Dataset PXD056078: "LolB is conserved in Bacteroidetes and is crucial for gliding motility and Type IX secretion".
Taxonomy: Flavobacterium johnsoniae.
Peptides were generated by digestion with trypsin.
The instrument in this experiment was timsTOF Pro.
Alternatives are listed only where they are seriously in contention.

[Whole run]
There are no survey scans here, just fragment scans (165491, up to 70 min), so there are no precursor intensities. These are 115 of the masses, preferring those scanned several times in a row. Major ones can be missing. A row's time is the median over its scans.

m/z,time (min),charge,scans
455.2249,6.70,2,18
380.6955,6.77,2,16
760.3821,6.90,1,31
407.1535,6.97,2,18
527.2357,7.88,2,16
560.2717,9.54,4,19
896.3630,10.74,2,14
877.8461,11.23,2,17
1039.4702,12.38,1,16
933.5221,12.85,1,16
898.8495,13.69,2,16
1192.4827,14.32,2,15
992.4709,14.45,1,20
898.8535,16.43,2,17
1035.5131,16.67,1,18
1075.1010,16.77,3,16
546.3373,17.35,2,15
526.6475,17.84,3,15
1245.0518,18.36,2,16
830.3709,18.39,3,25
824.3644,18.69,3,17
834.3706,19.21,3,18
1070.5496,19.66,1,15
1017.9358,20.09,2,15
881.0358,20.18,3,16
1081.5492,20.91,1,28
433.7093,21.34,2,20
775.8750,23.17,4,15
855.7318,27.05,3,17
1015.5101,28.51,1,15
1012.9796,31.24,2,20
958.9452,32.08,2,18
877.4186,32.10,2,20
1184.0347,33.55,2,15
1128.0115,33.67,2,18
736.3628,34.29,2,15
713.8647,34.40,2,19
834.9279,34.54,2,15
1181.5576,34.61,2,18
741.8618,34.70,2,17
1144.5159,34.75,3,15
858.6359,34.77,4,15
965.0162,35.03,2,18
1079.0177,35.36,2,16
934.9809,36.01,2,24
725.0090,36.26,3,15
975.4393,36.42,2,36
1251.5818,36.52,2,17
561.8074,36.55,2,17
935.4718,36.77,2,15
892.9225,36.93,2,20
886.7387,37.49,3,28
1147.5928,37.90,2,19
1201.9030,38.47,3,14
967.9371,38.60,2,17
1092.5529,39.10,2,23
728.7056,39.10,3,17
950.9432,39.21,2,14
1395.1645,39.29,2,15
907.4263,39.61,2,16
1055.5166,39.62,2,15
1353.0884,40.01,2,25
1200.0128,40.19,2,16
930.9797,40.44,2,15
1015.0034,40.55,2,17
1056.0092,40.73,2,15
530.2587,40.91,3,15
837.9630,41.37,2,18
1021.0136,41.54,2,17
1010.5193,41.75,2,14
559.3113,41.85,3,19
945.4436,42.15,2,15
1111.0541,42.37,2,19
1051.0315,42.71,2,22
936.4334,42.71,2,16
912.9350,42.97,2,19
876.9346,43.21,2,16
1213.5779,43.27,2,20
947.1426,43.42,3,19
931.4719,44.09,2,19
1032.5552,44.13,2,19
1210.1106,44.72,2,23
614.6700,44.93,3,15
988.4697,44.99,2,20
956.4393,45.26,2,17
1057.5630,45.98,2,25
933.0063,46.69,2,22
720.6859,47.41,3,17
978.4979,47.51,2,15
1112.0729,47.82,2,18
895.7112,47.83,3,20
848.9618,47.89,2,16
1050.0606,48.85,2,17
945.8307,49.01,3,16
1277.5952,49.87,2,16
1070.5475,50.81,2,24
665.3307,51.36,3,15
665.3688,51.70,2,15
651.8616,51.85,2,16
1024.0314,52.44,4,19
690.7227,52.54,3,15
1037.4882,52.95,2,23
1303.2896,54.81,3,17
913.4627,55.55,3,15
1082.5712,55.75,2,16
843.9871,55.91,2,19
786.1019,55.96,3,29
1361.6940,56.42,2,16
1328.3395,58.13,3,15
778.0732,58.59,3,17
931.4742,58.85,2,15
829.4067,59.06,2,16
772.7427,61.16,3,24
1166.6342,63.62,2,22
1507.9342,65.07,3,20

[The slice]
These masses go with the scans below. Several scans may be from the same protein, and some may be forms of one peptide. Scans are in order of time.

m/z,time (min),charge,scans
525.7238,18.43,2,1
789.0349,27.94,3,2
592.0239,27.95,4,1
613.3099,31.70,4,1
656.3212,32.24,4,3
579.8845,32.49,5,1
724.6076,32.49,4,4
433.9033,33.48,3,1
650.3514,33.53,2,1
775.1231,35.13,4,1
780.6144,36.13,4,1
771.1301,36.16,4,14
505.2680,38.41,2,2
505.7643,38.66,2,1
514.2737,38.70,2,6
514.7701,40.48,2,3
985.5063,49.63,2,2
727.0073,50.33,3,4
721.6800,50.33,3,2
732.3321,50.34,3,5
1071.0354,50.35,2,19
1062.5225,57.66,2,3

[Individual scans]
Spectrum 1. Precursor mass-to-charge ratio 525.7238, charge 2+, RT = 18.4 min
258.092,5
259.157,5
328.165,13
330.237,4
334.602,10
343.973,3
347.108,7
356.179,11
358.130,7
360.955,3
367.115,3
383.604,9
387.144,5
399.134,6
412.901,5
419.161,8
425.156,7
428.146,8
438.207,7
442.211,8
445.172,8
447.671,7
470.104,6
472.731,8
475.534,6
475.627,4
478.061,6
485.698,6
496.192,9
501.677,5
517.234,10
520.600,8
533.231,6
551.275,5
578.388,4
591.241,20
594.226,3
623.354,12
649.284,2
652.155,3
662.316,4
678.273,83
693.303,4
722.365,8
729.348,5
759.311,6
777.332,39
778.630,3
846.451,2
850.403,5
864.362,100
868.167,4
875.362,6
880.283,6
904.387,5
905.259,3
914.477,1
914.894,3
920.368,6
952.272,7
Top hit: WSVSGDRED
Certainty: high, 98%
From: OmpA/MotB domain protein (Fjoh_0697, A5FM39)
Interpreted peaks: 442.211 b4-H2O; 517.234 b5; 591.241 y5; 678.273 y6; 759.311 y7-H2O; 777.332 y7; 864.362 y8

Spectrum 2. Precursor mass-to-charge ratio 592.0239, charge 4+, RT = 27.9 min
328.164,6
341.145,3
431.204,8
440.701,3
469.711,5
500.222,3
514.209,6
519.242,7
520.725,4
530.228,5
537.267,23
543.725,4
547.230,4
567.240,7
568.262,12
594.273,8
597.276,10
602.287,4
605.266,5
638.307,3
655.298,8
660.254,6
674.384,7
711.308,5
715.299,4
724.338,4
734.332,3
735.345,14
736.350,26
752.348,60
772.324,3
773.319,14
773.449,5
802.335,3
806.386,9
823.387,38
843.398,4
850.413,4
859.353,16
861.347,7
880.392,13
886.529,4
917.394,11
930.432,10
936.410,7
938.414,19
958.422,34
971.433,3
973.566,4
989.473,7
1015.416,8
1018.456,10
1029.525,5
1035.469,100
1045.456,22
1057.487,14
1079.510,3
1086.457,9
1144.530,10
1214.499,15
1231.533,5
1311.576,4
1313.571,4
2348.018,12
Top hit: WSVSGDREDAAGVPDAPSHFQH
Certainty: fairly high, 90%
From: OmpA/MotB domain protein (Fjoh_0697, A5FM39)
Interpreted peaks: 431.204 y3; 469.711 y8 2+; 543.725 b10-NH3 2+; 568.262 y4; 597.276 int PSHFQ; 605.266 int PDAPSH; 655.298 y5; 734.332 y6-H2O; 752.348 y6; 823.387 y7; 938.414 y8; 1015.416 b9-NH3; 1035.469 y9; 1086.457 b10-NH3; 1214.499 b12-NH3; 1231.533 b12; 1313.571 b13-NH3

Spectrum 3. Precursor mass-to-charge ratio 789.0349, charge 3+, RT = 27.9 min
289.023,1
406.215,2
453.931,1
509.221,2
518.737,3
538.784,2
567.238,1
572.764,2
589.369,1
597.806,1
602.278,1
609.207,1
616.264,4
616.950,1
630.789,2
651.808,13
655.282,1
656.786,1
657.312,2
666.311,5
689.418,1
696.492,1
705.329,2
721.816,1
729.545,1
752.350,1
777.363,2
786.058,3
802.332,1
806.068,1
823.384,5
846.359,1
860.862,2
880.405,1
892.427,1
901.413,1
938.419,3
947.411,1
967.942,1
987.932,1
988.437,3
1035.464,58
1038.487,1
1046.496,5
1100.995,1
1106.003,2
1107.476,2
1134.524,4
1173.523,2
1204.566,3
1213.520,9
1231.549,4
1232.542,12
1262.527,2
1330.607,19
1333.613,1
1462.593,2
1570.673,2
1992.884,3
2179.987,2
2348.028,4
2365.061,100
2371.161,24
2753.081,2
Same neutral mass as scan 2, in a different charge state and at about the same time. The peaks in common include scan 2's b12, y5, y6, y7, y8 and y9.
Top hit: WSVSGDREDAAGVPDAPSHFQH
Certainty: fairly high, 90%
From: OmpA/MotB domain protein (Fjoh_0697, A5FM39)
Interpreted peaks: 509.221 y9-H2O 2+; 616.264 b12 2+; 655.282 y5; 705.329 b14-H2O 2+; 752.350 y6; 823.384 y7; 938.419 y8; 967.942 b19 2+; 987.932 y19-H2O 2+; 988.437 y19-NH3 2+; 1035.464 y9; 1046.496 y20 2+; 1134.524 y10; 1173.523 y11-H2O; 1213.520 b12-H2O; 1231.549 b12; 1330.607 b13; 1333.613 y13; 1992.884 y19; 2365.061 precursor

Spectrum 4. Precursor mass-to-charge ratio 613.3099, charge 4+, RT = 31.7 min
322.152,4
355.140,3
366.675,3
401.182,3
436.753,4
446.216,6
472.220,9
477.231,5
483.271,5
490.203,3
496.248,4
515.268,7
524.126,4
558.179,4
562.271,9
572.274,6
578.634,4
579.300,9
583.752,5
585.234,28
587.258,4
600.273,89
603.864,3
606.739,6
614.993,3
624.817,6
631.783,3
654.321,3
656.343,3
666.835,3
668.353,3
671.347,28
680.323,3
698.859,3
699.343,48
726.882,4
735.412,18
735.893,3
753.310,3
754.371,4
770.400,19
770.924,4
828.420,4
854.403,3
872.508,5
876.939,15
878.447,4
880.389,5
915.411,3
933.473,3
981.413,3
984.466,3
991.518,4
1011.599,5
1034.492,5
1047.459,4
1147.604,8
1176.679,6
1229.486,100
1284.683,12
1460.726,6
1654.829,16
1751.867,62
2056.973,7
Top hit: REDAAGVPDAPSHFQHTAGLVFK
Certainty: fairly high, 90%
From: OmpA/MotB domain protein (Fjoh_0697, A5FM39)
Interpreted peaks: 322.152 int PSH; 401.182 b3; 436.753 y8 2+; 472.220 b4; 572.274 a6; 600.273 b6; 671.347 a7; 699.343 b7; 770.400 y14 2+; 872.508 y8; 1147.604 y10; 1284.683 y11; 1654.829 y15; 1751.867 y16

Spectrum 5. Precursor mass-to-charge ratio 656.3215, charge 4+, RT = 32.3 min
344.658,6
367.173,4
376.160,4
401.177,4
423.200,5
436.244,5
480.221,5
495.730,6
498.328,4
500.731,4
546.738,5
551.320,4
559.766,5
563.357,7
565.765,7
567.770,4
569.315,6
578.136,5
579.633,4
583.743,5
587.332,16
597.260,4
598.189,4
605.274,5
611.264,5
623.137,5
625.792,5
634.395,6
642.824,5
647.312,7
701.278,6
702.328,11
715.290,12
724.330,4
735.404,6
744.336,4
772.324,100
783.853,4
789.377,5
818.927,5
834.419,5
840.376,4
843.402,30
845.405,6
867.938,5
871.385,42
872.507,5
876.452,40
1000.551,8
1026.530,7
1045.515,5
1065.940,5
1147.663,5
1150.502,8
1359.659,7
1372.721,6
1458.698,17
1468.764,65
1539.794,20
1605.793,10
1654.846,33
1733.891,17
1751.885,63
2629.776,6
Compared with scan 4, the neutral mass is about 172.05 Da heavier. Shared peaks include that scan's y8, y15 and y16. Moved by the same mass: that scan's b6 to 772.324 (b8 here), b7 to 871.385 (b9 here).
Top hit: GDREDAAGVPDAPSHFQHTAGLVFK
Certainty: fairly high, 90%
From: OmpA/MotB domain protein (Fjoh_0697, A5FM39)
Interpreted peaks: 367.173 int QHT; 401.177 int DRE; 563.357 y5; 634.395 y6; 715.290 b7; 772.324 b8; 818.927 y15-H2O 2+; 843.402 a9; 867.938 y16-NH3 2+; 871.385 b9; 872.507 y8; 876.452 y16 2+; 1000.551 y9; 1468.764 y13; 1539.794 y14; 1654.846 y15; 1733.891 y16-H2O; 1751.885 y16

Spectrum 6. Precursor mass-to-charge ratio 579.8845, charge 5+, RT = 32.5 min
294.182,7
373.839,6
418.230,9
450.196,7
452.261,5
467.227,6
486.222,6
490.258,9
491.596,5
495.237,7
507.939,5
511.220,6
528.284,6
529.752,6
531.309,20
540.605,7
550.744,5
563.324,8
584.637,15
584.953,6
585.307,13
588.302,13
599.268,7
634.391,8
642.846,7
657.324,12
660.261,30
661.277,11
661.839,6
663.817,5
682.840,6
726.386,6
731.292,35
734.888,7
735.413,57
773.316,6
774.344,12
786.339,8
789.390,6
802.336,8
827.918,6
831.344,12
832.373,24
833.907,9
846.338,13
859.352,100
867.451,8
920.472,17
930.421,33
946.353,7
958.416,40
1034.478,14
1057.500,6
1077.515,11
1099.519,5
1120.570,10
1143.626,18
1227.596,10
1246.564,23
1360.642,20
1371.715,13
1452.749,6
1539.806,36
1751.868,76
Relative to scan 5, the neutral mass is about 273.13 Da heavier. Shared peaks include scan 5's y6, y14 and y16.
Top hit: SVSGDREDAAGVPDAPSHFQHTAGLVFK
Certainty: medium, 70%
From: OmpA/MotB domain protein (Fjoh_0697, A5FM39), if the peptide is right
Interpreted peaks: 294.182 y2; 450.196 b9-H2O 2+; 490.258 y13 3+; 584.637 y16 3+; 634.391 y6; 642.846 y11 2+; 734.888 y13 2+; 827.918 y15 2+; 1371.715 y12; 1539.806 y14; 1751.868 y16

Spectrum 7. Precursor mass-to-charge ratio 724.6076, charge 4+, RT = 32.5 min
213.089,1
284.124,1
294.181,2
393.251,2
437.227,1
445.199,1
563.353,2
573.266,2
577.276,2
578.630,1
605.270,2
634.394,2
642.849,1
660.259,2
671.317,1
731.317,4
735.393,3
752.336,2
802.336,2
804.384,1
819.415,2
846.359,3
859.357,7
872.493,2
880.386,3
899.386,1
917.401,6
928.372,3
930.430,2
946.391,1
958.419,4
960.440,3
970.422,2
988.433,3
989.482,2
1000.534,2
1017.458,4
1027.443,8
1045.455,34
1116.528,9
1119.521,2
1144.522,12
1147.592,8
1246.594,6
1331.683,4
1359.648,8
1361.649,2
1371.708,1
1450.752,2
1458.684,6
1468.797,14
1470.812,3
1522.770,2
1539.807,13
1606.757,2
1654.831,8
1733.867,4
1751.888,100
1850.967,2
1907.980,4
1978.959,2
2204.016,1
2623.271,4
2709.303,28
Relative to scan 5, this peptide measures about 273.14 Da heavier. Shared peaks include that scan's y5, y6, y8, y14, y15 and y16. Shifted by that mass: scan 5's b7 to 988.433 (b10 here), b8 to 1045.455 (b11 here), b9 to 1144.522 (b12 here).
Top hit: SVSGDREDAAGVPDAPSHFQHTAGLVFK
Certainty: high, 99%
From: OmpA/MotB domain protein (Fjoh_0697, A5FM39)
Interpreted peaks: 213.089 int PD; 284.124 int PDA; 294.181 y2; 393.251 y3; 563.353 y5; 605.270 int PDAPSH; 634.394 y6; 642.849 y11 2+; 819.415 y15-NH3 2+; 846.359 b8; 872.493 y8; 899.386 b9-H2O; 917.401 b9; 960.440 a10; 970.422 b10-H2O; 988.433 b10; 1017.458 a11; 1027.443 b11-H2O; 1045.455 b11; 1116.528 a12; 1144.522 b12; 1371.708 y12; 1450.752 y13-H2O; 1522.770 y14-NH3; 1539.807 y14; 1654.831 y15; 1733.867 y16-H2O; 1751.888 y16; 1850.967 y17; 1907.980 y18; 2709.303 y26

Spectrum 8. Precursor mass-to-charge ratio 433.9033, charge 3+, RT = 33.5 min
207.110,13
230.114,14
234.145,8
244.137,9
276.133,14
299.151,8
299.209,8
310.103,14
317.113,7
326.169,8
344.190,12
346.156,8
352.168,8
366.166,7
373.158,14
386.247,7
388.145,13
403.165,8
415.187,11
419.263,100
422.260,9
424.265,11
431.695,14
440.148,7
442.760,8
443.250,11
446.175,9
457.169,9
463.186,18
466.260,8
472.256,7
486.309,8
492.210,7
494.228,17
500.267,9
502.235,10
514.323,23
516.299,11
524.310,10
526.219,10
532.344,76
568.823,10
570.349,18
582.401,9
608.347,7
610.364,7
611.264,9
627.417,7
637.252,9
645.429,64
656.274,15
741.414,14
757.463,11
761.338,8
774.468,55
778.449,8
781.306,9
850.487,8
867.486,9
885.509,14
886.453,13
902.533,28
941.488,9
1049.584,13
Top hit: YSFQELIK(cam)SK
Certainty: fairly high, 90%
From: OmpA/MotB domain protein (Fjoh_0697, A5FM39)
Interpreted peaks: 234.145 y2; 276.133 int FQ; 299.209 int IK(cam); 419.263 y3; 442.760 y7-H2O 2+; 443.250 y7-NH3 2+; 492.210 int SFQE; 516.299 y8-H2O 2+; 532.344 y4; 568.823 y9 2+; 627.417 y5-H2O; 637.252 b5-H2O; 645.429 y5; 774.468 y6; 885.509 y7-NH3; 902.533 y7; 1049.584 y8

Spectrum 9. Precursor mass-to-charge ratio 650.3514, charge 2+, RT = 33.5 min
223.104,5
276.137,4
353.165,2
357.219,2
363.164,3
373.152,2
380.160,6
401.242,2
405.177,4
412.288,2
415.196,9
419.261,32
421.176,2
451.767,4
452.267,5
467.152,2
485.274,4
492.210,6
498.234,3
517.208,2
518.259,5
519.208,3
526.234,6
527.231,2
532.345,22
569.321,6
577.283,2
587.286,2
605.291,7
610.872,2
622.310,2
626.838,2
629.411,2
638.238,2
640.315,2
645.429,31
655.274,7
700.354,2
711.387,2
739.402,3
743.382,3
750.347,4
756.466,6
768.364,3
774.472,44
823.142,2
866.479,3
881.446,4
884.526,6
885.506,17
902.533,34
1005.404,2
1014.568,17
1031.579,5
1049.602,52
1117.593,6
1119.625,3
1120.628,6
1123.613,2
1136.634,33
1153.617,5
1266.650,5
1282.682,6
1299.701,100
Same neutral mass as scan 8, at another charge and at about the same time. Recurring here: scan 8's y3, y4, y5, y6, y7 and y8.
Top hit: YSFQELIK(cam)SK
Certainty: medium, 65%
Next best: YSFQELIKSK(cam), very low, 5%
The peaks do not settle the modification site.
From: OmpA/MotB domain protein (Fjoh_0697, A5FM39), if the peptide is right
Interpreted peaks, assuming the first: 223.104 a2; 276.137 int FQ; 380.160 b3-H2O; 405.177 int FQE; 419.261 y3; 451.767 y7 2+; 492.210 int SFQE; 498.234 a4; 518.259 int FQEL; 526.234 b4; 532.345 y4; 638.238 b5-NH3; 645.429 y5; 655.274 b5; 750.347 b6-H2O; 756.466 y6-H2O; 768.364 b6; 774.472 y6; 881.446 b7; 884.526 y7-H2O; 885.506 y7-NH3; 902.533 y7; 1031.579 y8-H2O; 1049.602 y8; 1119.625 y9-NH3; 1136.634 y9; 1299.701 precursor

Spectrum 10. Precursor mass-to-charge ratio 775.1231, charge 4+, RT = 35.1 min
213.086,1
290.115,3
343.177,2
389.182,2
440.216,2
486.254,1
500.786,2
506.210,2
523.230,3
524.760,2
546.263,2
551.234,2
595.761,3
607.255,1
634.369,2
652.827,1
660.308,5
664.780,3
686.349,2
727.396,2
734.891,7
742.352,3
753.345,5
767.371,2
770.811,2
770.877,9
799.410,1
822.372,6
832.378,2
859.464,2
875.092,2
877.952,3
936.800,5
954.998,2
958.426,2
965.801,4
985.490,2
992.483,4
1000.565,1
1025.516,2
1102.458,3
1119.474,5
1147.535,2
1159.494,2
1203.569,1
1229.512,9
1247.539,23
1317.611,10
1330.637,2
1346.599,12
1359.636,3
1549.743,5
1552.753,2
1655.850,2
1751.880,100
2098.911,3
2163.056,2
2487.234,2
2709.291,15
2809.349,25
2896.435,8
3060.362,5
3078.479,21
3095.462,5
Top hit: W(ox)SVSGDREDAAGVPDAPSHFQHTAGLVFK
Certainty: low, 40%
From: OmpA/MotB domain protein (Fjoh_0697, A5FM39), if the peptide is right
Interpreted peaks: 213.086 int PD; 290.115 b2; 389.182 b3; 500.786 y9 2+; 551.234 b10-H2O 2+; 595.761 b11 2+; 686.349 y12 2+; 734.891 y13 2+; 770.877 precursor-NH3 4+; 936.800 y27 3+; 965.801 y28 3+; 1000.565 y9; 1025.516 y20 2+; 1102.458 b10-NH3; 1119.474 b10; 1229.512 b12-H2O; 1247.539 b12; 1346.599 b13; 1751.880 y16; 2709.291 y26

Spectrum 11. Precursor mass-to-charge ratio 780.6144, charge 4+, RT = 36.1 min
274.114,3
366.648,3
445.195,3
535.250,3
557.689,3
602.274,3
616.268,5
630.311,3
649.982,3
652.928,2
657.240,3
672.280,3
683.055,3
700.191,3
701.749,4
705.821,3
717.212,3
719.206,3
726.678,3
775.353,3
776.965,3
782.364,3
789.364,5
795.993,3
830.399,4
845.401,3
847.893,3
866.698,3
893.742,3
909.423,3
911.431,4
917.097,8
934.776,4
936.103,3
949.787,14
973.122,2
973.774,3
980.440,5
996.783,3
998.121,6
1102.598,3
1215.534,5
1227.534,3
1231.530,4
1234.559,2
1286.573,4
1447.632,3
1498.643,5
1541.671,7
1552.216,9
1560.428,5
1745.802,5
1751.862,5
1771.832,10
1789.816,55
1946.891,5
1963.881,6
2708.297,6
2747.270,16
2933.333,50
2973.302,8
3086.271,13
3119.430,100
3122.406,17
Top hit: unassigned

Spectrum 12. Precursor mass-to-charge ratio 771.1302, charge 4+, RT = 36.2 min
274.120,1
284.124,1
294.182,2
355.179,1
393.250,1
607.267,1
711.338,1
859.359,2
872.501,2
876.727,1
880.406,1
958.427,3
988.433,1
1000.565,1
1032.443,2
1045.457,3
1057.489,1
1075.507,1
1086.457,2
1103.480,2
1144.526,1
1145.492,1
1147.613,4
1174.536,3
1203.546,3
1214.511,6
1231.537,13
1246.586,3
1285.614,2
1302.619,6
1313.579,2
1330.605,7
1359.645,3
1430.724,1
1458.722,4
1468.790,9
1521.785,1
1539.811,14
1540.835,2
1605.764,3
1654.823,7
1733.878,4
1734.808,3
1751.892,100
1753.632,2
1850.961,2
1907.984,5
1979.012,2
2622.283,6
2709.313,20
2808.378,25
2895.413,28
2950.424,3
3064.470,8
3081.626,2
Compared with scan 7, this peptide measures about 186.09 Da heavier. Recurring here: scan 7's y2, y3, y8, y14, y16, y17, y18 and y26. Moved by the same mass: scan 7's b8 to 1032.443 (b9 here), b9 to 1103.480 (b10 here), b11 to 1231.537 (b12 here), b12 to 1330.605 (b13 here).
Top hit: WSVSGDREDAAGVPDAPSHFQHTAGLVFK
Certainty: high, 99%
From: OmpA/MotB domain protein (Fjoh_0697, A5FM39)
Interpreted peaks: 274.120 b2; 284.124 int PDA; 294.182 y2; 355.179 b3-H2O; 393.250 y3; 607.267 b12-H2O 2+; 872.501 y8; 1000.565 y9; 1032.443 b9; 1086.457 b10-NH3; 1103.480 b10; 1203.546 a12; 1214.511 b12-NH3; 1231.537 b12; 1302.619 a13; 1313.579 b13-NH3; 1330.605 b13; 1539.811 y14; 1733.878 y16-H2O; 1751.892 y16; 1850.961 y17; 1907.984 y18; 1979.012 y19; 2622.283 y25; 2709.313 y26; 2808.378 y27; 2895.413 y28

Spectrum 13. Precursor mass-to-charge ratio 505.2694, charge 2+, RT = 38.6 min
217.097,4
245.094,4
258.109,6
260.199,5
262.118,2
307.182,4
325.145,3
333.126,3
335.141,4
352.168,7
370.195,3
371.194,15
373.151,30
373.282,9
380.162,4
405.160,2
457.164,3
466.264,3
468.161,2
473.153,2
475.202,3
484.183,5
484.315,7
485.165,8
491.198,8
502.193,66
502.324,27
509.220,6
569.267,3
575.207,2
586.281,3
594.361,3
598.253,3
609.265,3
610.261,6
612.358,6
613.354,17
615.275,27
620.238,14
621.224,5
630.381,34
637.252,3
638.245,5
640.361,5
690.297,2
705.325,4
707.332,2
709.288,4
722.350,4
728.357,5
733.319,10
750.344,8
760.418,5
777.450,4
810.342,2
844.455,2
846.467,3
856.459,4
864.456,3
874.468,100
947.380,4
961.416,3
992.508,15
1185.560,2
Top hit: YS(-h2o)FQELIK
Certainty: fairly high, 90%
From: OmpA/MotB domain protein (Fjoh_0697, A5FM39)
Interpreted peaks: 260.199 y2; 307.182 y5-NH3 2+; 352.168 a3; 371.194 int QEL; 373.282 y3; 380.162 b3; 484.315 y4-H2O; 491.198 b4-NH3; 502.324 y4; 609.265 a5; 613.354 y5-NH3; 620.238 b5-NH3; 630.381 y5; 637.252 b5; 722.350 a6; 733.319 b6-NH3; 750.344 b6; 760.418 y6-NH3; 777.450 y6; 846.467 y7

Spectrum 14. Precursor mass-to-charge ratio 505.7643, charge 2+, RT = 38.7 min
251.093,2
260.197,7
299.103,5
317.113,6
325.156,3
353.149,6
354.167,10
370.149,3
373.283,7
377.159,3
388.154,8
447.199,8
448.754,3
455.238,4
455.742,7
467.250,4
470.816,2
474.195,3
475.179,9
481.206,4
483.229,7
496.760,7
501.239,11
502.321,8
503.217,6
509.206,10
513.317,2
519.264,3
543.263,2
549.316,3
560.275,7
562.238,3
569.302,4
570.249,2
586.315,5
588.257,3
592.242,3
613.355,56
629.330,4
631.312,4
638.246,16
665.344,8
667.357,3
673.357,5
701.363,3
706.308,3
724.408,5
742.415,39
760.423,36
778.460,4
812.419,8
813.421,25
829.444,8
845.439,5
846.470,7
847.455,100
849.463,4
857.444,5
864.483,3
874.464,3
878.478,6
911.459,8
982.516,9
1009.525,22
Relative to scan 13, the neutral mass is about 0.99 Da heavier. Shared peaks include that scan's y2, y3 and y4. Moved by the same mass: that scan's b5 to 638.246, y7 to 847.455.
Top hit: YSFQ(-nh3)ELIK
Certainty: medium, 75%
From: OmpA/MotB domain protein (Fjoh_0697, A5FM39), if the peptide is right
Interpreted peaks: 260.197 y2; 354.167 int Q(-nh3)EL; 373.283 y3; 467.250 int Q(-nh3)ELI; 475.179 int SFQ(-nh3)E; 481.206 a4; 496.760 precursor-H2O 2+; 502.321 y4; 509.206 b4; 613.355 y5; 638.246 b5; 742.415 y6-H2O; 760.423 y6; 829.444 y7-H2O; 847.455 y7

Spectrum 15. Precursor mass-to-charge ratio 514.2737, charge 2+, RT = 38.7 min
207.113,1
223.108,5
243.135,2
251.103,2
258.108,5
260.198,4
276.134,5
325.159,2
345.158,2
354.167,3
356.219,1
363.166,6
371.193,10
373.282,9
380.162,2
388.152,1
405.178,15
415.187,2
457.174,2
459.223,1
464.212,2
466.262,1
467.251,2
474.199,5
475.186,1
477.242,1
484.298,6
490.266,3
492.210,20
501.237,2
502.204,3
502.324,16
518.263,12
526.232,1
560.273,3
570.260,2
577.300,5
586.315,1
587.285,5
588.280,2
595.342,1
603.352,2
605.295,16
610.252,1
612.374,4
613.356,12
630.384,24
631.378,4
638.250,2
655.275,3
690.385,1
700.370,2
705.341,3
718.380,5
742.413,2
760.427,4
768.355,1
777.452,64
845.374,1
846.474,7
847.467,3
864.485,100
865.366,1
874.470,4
Against scan 13, the neutral mass is about 18.01 Da heavier. Recurring here: scan 13's y2, y3, y4, y5 and y6. Moved by the same mass: scan 13's b5 to 655.275, b6 to 768.355, y7 to 864.485.
Top hit: YSFQELIK
Certainty: high, 99%
From: OmpA/MotB domain protein (Fjoh_0697, A5FM39)
Interpreted peaks: 223.108 a2; 243.135 int EL; 251.103 b2; 258.108 int QE; 260.198 y2; 276.134 int FQ; 345.158 int SFQ-H2O; 356.219 int ELI; 363.166 int SFQ; 371.193 int QEL; 373.282 y3; 380.162 b3-H2O; 405.178 int FQE; 492.210 int SFQE; 502.324 y4; 518.263 int FQEL; 526.232 b4; 612.374 y5-H2O; 613.356 y5-NH3; 630.384 y5; 638.250 b5-NH3; 655.275 b5; 760.427 y6-NH3; 768.355 b6; 777.452 y6; 846.474 y7-H2O; 847.467 y7-NH3; 864.485 y7

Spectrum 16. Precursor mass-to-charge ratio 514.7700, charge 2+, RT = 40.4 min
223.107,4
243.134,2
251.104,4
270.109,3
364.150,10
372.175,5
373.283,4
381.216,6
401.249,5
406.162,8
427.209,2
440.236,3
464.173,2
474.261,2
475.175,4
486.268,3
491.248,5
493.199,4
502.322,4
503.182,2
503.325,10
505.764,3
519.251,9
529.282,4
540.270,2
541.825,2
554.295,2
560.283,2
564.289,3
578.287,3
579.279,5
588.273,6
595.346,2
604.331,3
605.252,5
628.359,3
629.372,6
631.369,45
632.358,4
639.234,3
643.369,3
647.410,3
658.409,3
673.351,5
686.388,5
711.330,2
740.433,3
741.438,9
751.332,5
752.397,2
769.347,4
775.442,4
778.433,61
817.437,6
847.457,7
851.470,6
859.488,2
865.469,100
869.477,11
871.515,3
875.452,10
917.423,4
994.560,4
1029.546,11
Relative to scan 15, the neutral mass is about 0.99 Da heavier. Shared peaks include that scan's b2, y3 and y4. Moved by the same mass: scan 15's b6 to 769.347, y5 to 631.369, y6 to 778.433, y7 to 865.469.
Top hit: YSFQ(deam)ELIK
Certainty: high, 99%
From: OmpA/MotB domain protein (Fjoh_0697, A5FM39)
Interpreted peaks: 223.107 a2; 243.134 int EL; 251.104 b2; 364.150 int SFQ(deam); 373.283 y3; 406.162 int FQ(deam)E; 493.199 int SFQ(deam)E; 502.322 y4; 505.764 precursor-H2O 2+; 519.251 int FQ(deam)EL; 631.369 y5; 639.234 b5-NH3; 751.332 b6-H2O; 769.347 b6; 778.433 y6; 847.457 y7-H2O; 865.469 y7

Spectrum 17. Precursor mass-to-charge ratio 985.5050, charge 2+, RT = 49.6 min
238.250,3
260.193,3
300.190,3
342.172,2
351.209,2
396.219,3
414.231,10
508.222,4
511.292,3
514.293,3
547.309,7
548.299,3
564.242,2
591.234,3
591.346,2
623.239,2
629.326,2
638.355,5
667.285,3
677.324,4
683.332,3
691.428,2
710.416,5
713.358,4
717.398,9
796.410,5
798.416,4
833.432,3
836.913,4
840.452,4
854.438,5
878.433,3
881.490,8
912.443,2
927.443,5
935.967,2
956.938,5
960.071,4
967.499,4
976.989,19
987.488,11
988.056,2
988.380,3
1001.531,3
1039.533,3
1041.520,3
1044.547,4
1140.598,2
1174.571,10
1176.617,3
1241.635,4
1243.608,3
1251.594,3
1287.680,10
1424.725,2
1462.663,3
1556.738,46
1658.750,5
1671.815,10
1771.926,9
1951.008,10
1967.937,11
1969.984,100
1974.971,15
Top hit: VVTNPGDLMYYGIDATIK
Certainty: high, 99%
From: OmpA/MotB domain protein (Fjoh_0697, A5FM39)
Interpreted peaks: 260.193 y2; 300.190 b3; 396.219 b4-H2O; 414.231 b4; 511.292 b5; 547.309 y5; 683.332 b7; 717.398 y7; 796.410 b8; 927.443 b9; 935.967 y17 2+; 976.989 precursor-NH3 2+; 1174.571 y10; 1287.680 y11; 1556.738 y14; 1969.984 precursor

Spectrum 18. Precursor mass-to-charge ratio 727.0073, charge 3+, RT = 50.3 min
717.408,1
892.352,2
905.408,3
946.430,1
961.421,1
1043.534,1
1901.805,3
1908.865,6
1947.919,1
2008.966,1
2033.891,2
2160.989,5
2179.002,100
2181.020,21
Top hit: GNVVTNPGDLMYYGIDATIK with a calcium ion in place of two protons (+37.947 Da) (unlocalised)
Certainty: low, 40%
From: OmpA/MotB domain protein (Fjoh_0697, A5FM39), if the peptide is right
Interpreted peaks: 717.408 y7; 892.352 b9; 905.408 y16 2+; 946.430 y17-NH3 2+; 1043.534 y9; 1901.805 b18-H2O; 1908.865 y17; 2179.002 precursor

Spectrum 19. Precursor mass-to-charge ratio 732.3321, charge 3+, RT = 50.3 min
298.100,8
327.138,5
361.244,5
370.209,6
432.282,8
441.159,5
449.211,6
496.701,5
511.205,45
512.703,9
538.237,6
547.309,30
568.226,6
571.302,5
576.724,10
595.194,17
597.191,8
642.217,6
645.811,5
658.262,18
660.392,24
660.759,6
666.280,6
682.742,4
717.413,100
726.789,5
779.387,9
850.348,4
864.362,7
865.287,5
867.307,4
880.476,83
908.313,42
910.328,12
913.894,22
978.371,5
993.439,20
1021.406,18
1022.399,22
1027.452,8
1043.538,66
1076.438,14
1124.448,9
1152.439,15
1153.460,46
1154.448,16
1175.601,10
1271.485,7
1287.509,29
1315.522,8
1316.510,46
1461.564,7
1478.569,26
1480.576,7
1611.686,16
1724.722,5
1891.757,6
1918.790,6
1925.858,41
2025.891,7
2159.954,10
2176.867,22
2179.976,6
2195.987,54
Top hit: GNVVTNPGDLM(ox)YYGIDATIK with a calcium ion in place of two protons (+37.947 Da) (unlocalised)
Certainty: very low, 30%
Next best: GNVVTNP(ox)GDLMYYGIDATIK and a calcium ion in place of two protons (+37.947 Da), position not fixed by the fragments, very low, 10%
The peaks do not settle the modification site.
From: OmpA/MotB domain protein (Fjoh_0697, A5FM39), if the peptide is right
Interpreted peaks, assuming the first: 361.244 y3; 370.209 b4; 432.282 y4; 547.309 y5; 660.392 y6; 717.413 y7; 880.476 y8; 1043.538 y9; 1315.522 b12; 1461.564 b13-NH3; 1918.790 b18-NH3

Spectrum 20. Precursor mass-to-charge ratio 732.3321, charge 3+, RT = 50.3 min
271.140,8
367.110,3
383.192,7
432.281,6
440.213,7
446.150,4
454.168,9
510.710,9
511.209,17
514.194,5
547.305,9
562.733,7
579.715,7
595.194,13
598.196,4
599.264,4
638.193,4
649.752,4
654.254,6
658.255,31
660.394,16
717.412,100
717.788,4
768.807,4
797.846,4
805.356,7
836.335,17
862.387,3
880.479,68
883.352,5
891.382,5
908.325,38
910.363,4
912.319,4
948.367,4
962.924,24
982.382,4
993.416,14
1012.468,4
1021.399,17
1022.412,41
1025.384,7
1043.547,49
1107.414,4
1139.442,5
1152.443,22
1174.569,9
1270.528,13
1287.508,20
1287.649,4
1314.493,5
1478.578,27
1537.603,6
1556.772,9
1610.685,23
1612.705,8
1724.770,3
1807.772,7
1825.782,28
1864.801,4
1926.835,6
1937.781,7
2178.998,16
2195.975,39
Compared with scan 17, this peptide measures about 224.98 Da heavier. Recurring here: scan 17's y5, y7 and y10. Moved by the same mass: scan 17's b7 to 908.325 (b9 here), b9 to 1152.443 (b11 here).
Top hit: GNVVTNP(ox)GDLMYYGIDATIK and a calcium ion in place of two protons (+37.947 Da), position not fixed by the fragments
Certainty: fairly high, 90%
From: OmpA/MotB domain protein (Fjoh_0697, A5FM39)
Interpreted peaks: 271.140 b3; 432.281 y4; 547.305 y5; 660.394 y6; 717.412 y7; 880.479 y8; 908.325 b9; 962.924 y17 2+; 1012.468 y18 2+; 1043.547 y9; 1152.443 b11; 1174.569 y10; 1287.649 y11; 1478.578 b13; 1610.685 y14; 1724.770 y15; 1807.772 y16-H2O; 1825.782 y16

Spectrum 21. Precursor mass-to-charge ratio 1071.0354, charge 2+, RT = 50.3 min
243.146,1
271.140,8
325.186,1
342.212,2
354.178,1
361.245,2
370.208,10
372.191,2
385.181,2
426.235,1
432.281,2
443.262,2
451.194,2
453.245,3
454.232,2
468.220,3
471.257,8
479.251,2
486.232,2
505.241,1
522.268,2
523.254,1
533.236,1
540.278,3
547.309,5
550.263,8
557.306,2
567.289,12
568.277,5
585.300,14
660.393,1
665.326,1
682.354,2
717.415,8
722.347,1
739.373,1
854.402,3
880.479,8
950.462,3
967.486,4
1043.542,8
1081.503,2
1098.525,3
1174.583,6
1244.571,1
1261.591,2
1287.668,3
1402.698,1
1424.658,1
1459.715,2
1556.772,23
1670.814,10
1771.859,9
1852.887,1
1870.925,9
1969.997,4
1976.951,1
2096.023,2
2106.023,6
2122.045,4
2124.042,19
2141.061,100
Relative to scan 17, this peptide measures about 171.06 Da heavier. The peaks in common include scan 17's y5, y7, y10, y11 and y14. Moved by the same mass: that scan's b3 to 471.257 (b5 here), b4 to 585.300 (b6 here), b5 to 682.354 (b7 here), b7 to 854.402 (b9 here), b8 to 967.486 (b10 here).
Top hit: GNVVTNPGDLMYYGIDATIK
Certainty: high, 99%
From: OmpA/MotB domain protein (Fjoh_0697, A5FM39)
Interpreted peaks: 243.146 a3; 271.140 b3; 342.212 a4; 361.245 y3; 370.208 b4; 432.281 y4; 443.262 a5; 453.245 b5-H2O; 454.232 b5-NH3; 471.257 b5; 547.309 y5; 557.306 a6; 567.289 b6-H2O; 568.277 b6-NH3; 585.300 b6; 660.393 y6; 665.326 b7-NH3; 682.354 b7; 717.415 y7; 722.347 b8-NH3; 739.373 b8; 854.402 b9; 880.479 y8; 950.462 b10-NH3; 967.486 b10; 1043.542 y9; 1081.503 b11-NH3; 1098.525 b11; 1174.583 y10; 1244.571 b12-NH3; 1261.591 b12; 1287.668 y11; 1402.698 y12; 1424.658 b13; 1459.715 y13; 1556.772 y14; 1670.814 y15; 1771.859 y16; 1870.925 y17; 1969.997 y18; 1976.951 b19-H2O; 2141.061 precursor

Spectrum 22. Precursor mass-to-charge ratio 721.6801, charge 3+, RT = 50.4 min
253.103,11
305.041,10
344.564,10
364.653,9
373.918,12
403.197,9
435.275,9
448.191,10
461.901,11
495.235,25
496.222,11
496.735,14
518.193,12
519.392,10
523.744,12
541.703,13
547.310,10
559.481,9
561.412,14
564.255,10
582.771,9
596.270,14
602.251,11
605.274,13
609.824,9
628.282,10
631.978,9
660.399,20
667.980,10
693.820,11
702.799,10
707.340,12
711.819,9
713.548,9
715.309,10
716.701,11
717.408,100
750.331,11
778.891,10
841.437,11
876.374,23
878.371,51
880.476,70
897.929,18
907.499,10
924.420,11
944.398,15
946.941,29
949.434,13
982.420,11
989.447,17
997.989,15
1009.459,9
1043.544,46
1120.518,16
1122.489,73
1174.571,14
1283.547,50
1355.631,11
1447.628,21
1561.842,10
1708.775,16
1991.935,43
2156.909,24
Top hit: GNVVTNPGDLMYYGIDATIK and a sodium ion in place of a proton (+21.982 Da), position not fixed by the fragments
Certainty: low, 40%
From: OmpA/MotB domain protein (Fjoh_0697, A5FM39), if the peptide is right
Interpreted peaks: 547.310 y5; 660.399 y6; 717.408 y7; 876.374 b9; 880.476 y8; 946.941 y17 2+; 989.447 b10; 1043.544 y9; 1120.518 b11; 1174.571 y10; 1283.547 b12; 1991.935 y18

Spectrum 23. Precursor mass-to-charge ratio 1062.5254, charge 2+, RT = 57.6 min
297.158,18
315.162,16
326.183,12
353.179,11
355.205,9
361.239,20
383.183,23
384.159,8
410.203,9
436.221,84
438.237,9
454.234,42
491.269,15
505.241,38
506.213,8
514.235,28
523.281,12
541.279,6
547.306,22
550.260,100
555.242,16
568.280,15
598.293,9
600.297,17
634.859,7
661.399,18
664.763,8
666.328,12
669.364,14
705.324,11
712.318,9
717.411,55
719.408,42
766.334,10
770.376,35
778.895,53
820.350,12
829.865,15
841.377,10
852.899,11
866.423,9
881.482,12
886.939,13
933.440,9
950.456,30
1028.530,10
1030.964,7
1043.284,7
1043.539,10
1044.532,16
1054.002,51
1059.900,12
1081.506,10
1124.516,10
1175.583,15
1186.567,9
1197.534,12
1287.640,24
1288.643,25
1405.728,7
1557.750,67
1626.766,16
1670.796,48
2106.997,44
Top hit: GN(-nh3)VVTNPGDLMYYGIDATIK
Certainty: very low, 35%
From: OmpA/MotB domain protein (Fjoh_0697, A5FM39), if the peptide is right
Interpreted peaks: 353.179 b4; 361.239 y3; 436.221 b5-H2O; 454.234 b5; 514.235 int PGDLM; 547.306 y5; 550.260 b6-H2O; 568.280 b6; 705.324 b8-NH3; 717.411 y7; 770.376 y14-NH3 2+; 778.895 y14 2+; 820.350 b9-NH3; 933.440 b10-NH3; 950.456 b10; 1043.539 y9; 1054.002 precursor-NH3 2+; 1081.506 b11; 1287.640 y11; 1288.643 y11 isotope; 1670.796 y15

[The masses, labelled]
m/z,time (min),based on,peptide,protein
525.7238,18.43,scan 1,WSVSGDRED,OmpA/MotB domain protein (A5FM39)
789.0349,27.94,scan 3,WSVSGDREDAAGVPDAPSHFQH,OmpA/MotB domain protein (A5FM39)
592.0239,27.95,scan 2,WSVSGDREDAAGVPDAPSHFQH,OmpA/MotB domain protein (A5FM39)
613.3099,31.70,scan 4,REDAAGVPDAPSHFQHTAGLVFK,OmpA/MotB domain protein (A5FM39)
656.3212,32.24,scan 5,GDREDAAGVPDAPSHFQHTAGLVFK,OmpA/MotB domain protein (A5FM39)
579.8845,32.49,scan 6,SVSGDREDAAGVPDAPSHFQHTAGLVFK (uncertain),"OmpA/MotB domain protein (A5FM39), if the peptide is right"
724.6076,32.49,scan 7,SVSGDREDAAGVPDAPSHFQHTAGLVFK,OmpA/MotB domain protein (A5FM39)
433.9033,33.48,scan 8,YSFQELIK(cam)SK,OmpA/MotB domain protein (A5FM39)
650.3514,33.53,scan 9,YSFQELIK(cam)SK (uncertain),"OmpA/MotB domain protein (A5FM39), if the peptide is right"
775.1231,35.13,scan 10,W(ox)SVSGDREDAAGVPDAPSHFQHTAGLVFK (only a guess),"OmpA/MotB domain protein (A5FM39), if the peptide is right"
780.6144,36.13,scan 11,not assigned,-
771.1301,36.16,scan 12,WSVSGDREDAAGVPDAPSHFQHTAGLVFK,OmpA/MotB domain protein (A5FM39)
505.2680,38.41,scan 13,YS(-h2o)FQELIK,OmpA/MotB domain protein (A5FM39)
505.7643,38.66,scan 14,YSFQ(-nh3)ELIK (uncertain),"OmpA/MotB domain protein (A5FM39), if the peptide is right"
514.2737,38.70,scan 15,YSFQELIK,OmpA/MotB domain protein (A5FM39)
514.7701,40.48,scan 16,YSFQ(deam)ELIK,OmpA/MotB domain protein (A5FM39)
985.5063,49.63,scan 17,VVTNPGDLMYYGIDATIK,OmpA/MotB domain protein (A5FM39)
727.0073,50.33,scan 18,GNVVTNPGDLMYYGIDATIK with a calcium ion in place of two protons (+37.947 Da); the site is not settled (only a guess),"OmpA/MotB domain protein (A5FM39), if the peptide is right"
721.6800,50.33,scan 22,GNVVTNPGDLMYYGIDATIK with a sodium ion in place of a proton (+21.982 Da) (unlocalised) (only a guess),"OmpA/MotB domain protein (A5FM39), if the peptide is right"
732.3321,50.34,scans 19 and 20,"GNVVTNP(ox)GDLMYYGIDATIK, carrying a calcium ion in place of two protons (+37.947 Da) at an undetermined site",OmpA/MotB domain protein (A5FM39)
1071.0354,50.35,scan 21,GNVVTNPGDLMYYGIDATIK,OmpA/MotB domain protein (A5FM39)
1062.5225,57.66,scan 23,GN(-nh3)VVTNPGDLMYYGIDATIK (only a guess),"OmpA/MotB domain protein (A5FM39), if the peptide is right"

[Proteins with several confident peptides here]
- Scans 1, 2, 3, 4, 5, 7, 8, 12, 13, 15, 16, 17, 20 and 21: 10 peptides of OmpA/MotB domain protein (Fjoh_0697, A5FM39). These scans cover residues 111-140 and 187-215 of its 487 residues. Scans 6, 9, 10, 14, 18, 19, 22 and 23 may belong here too.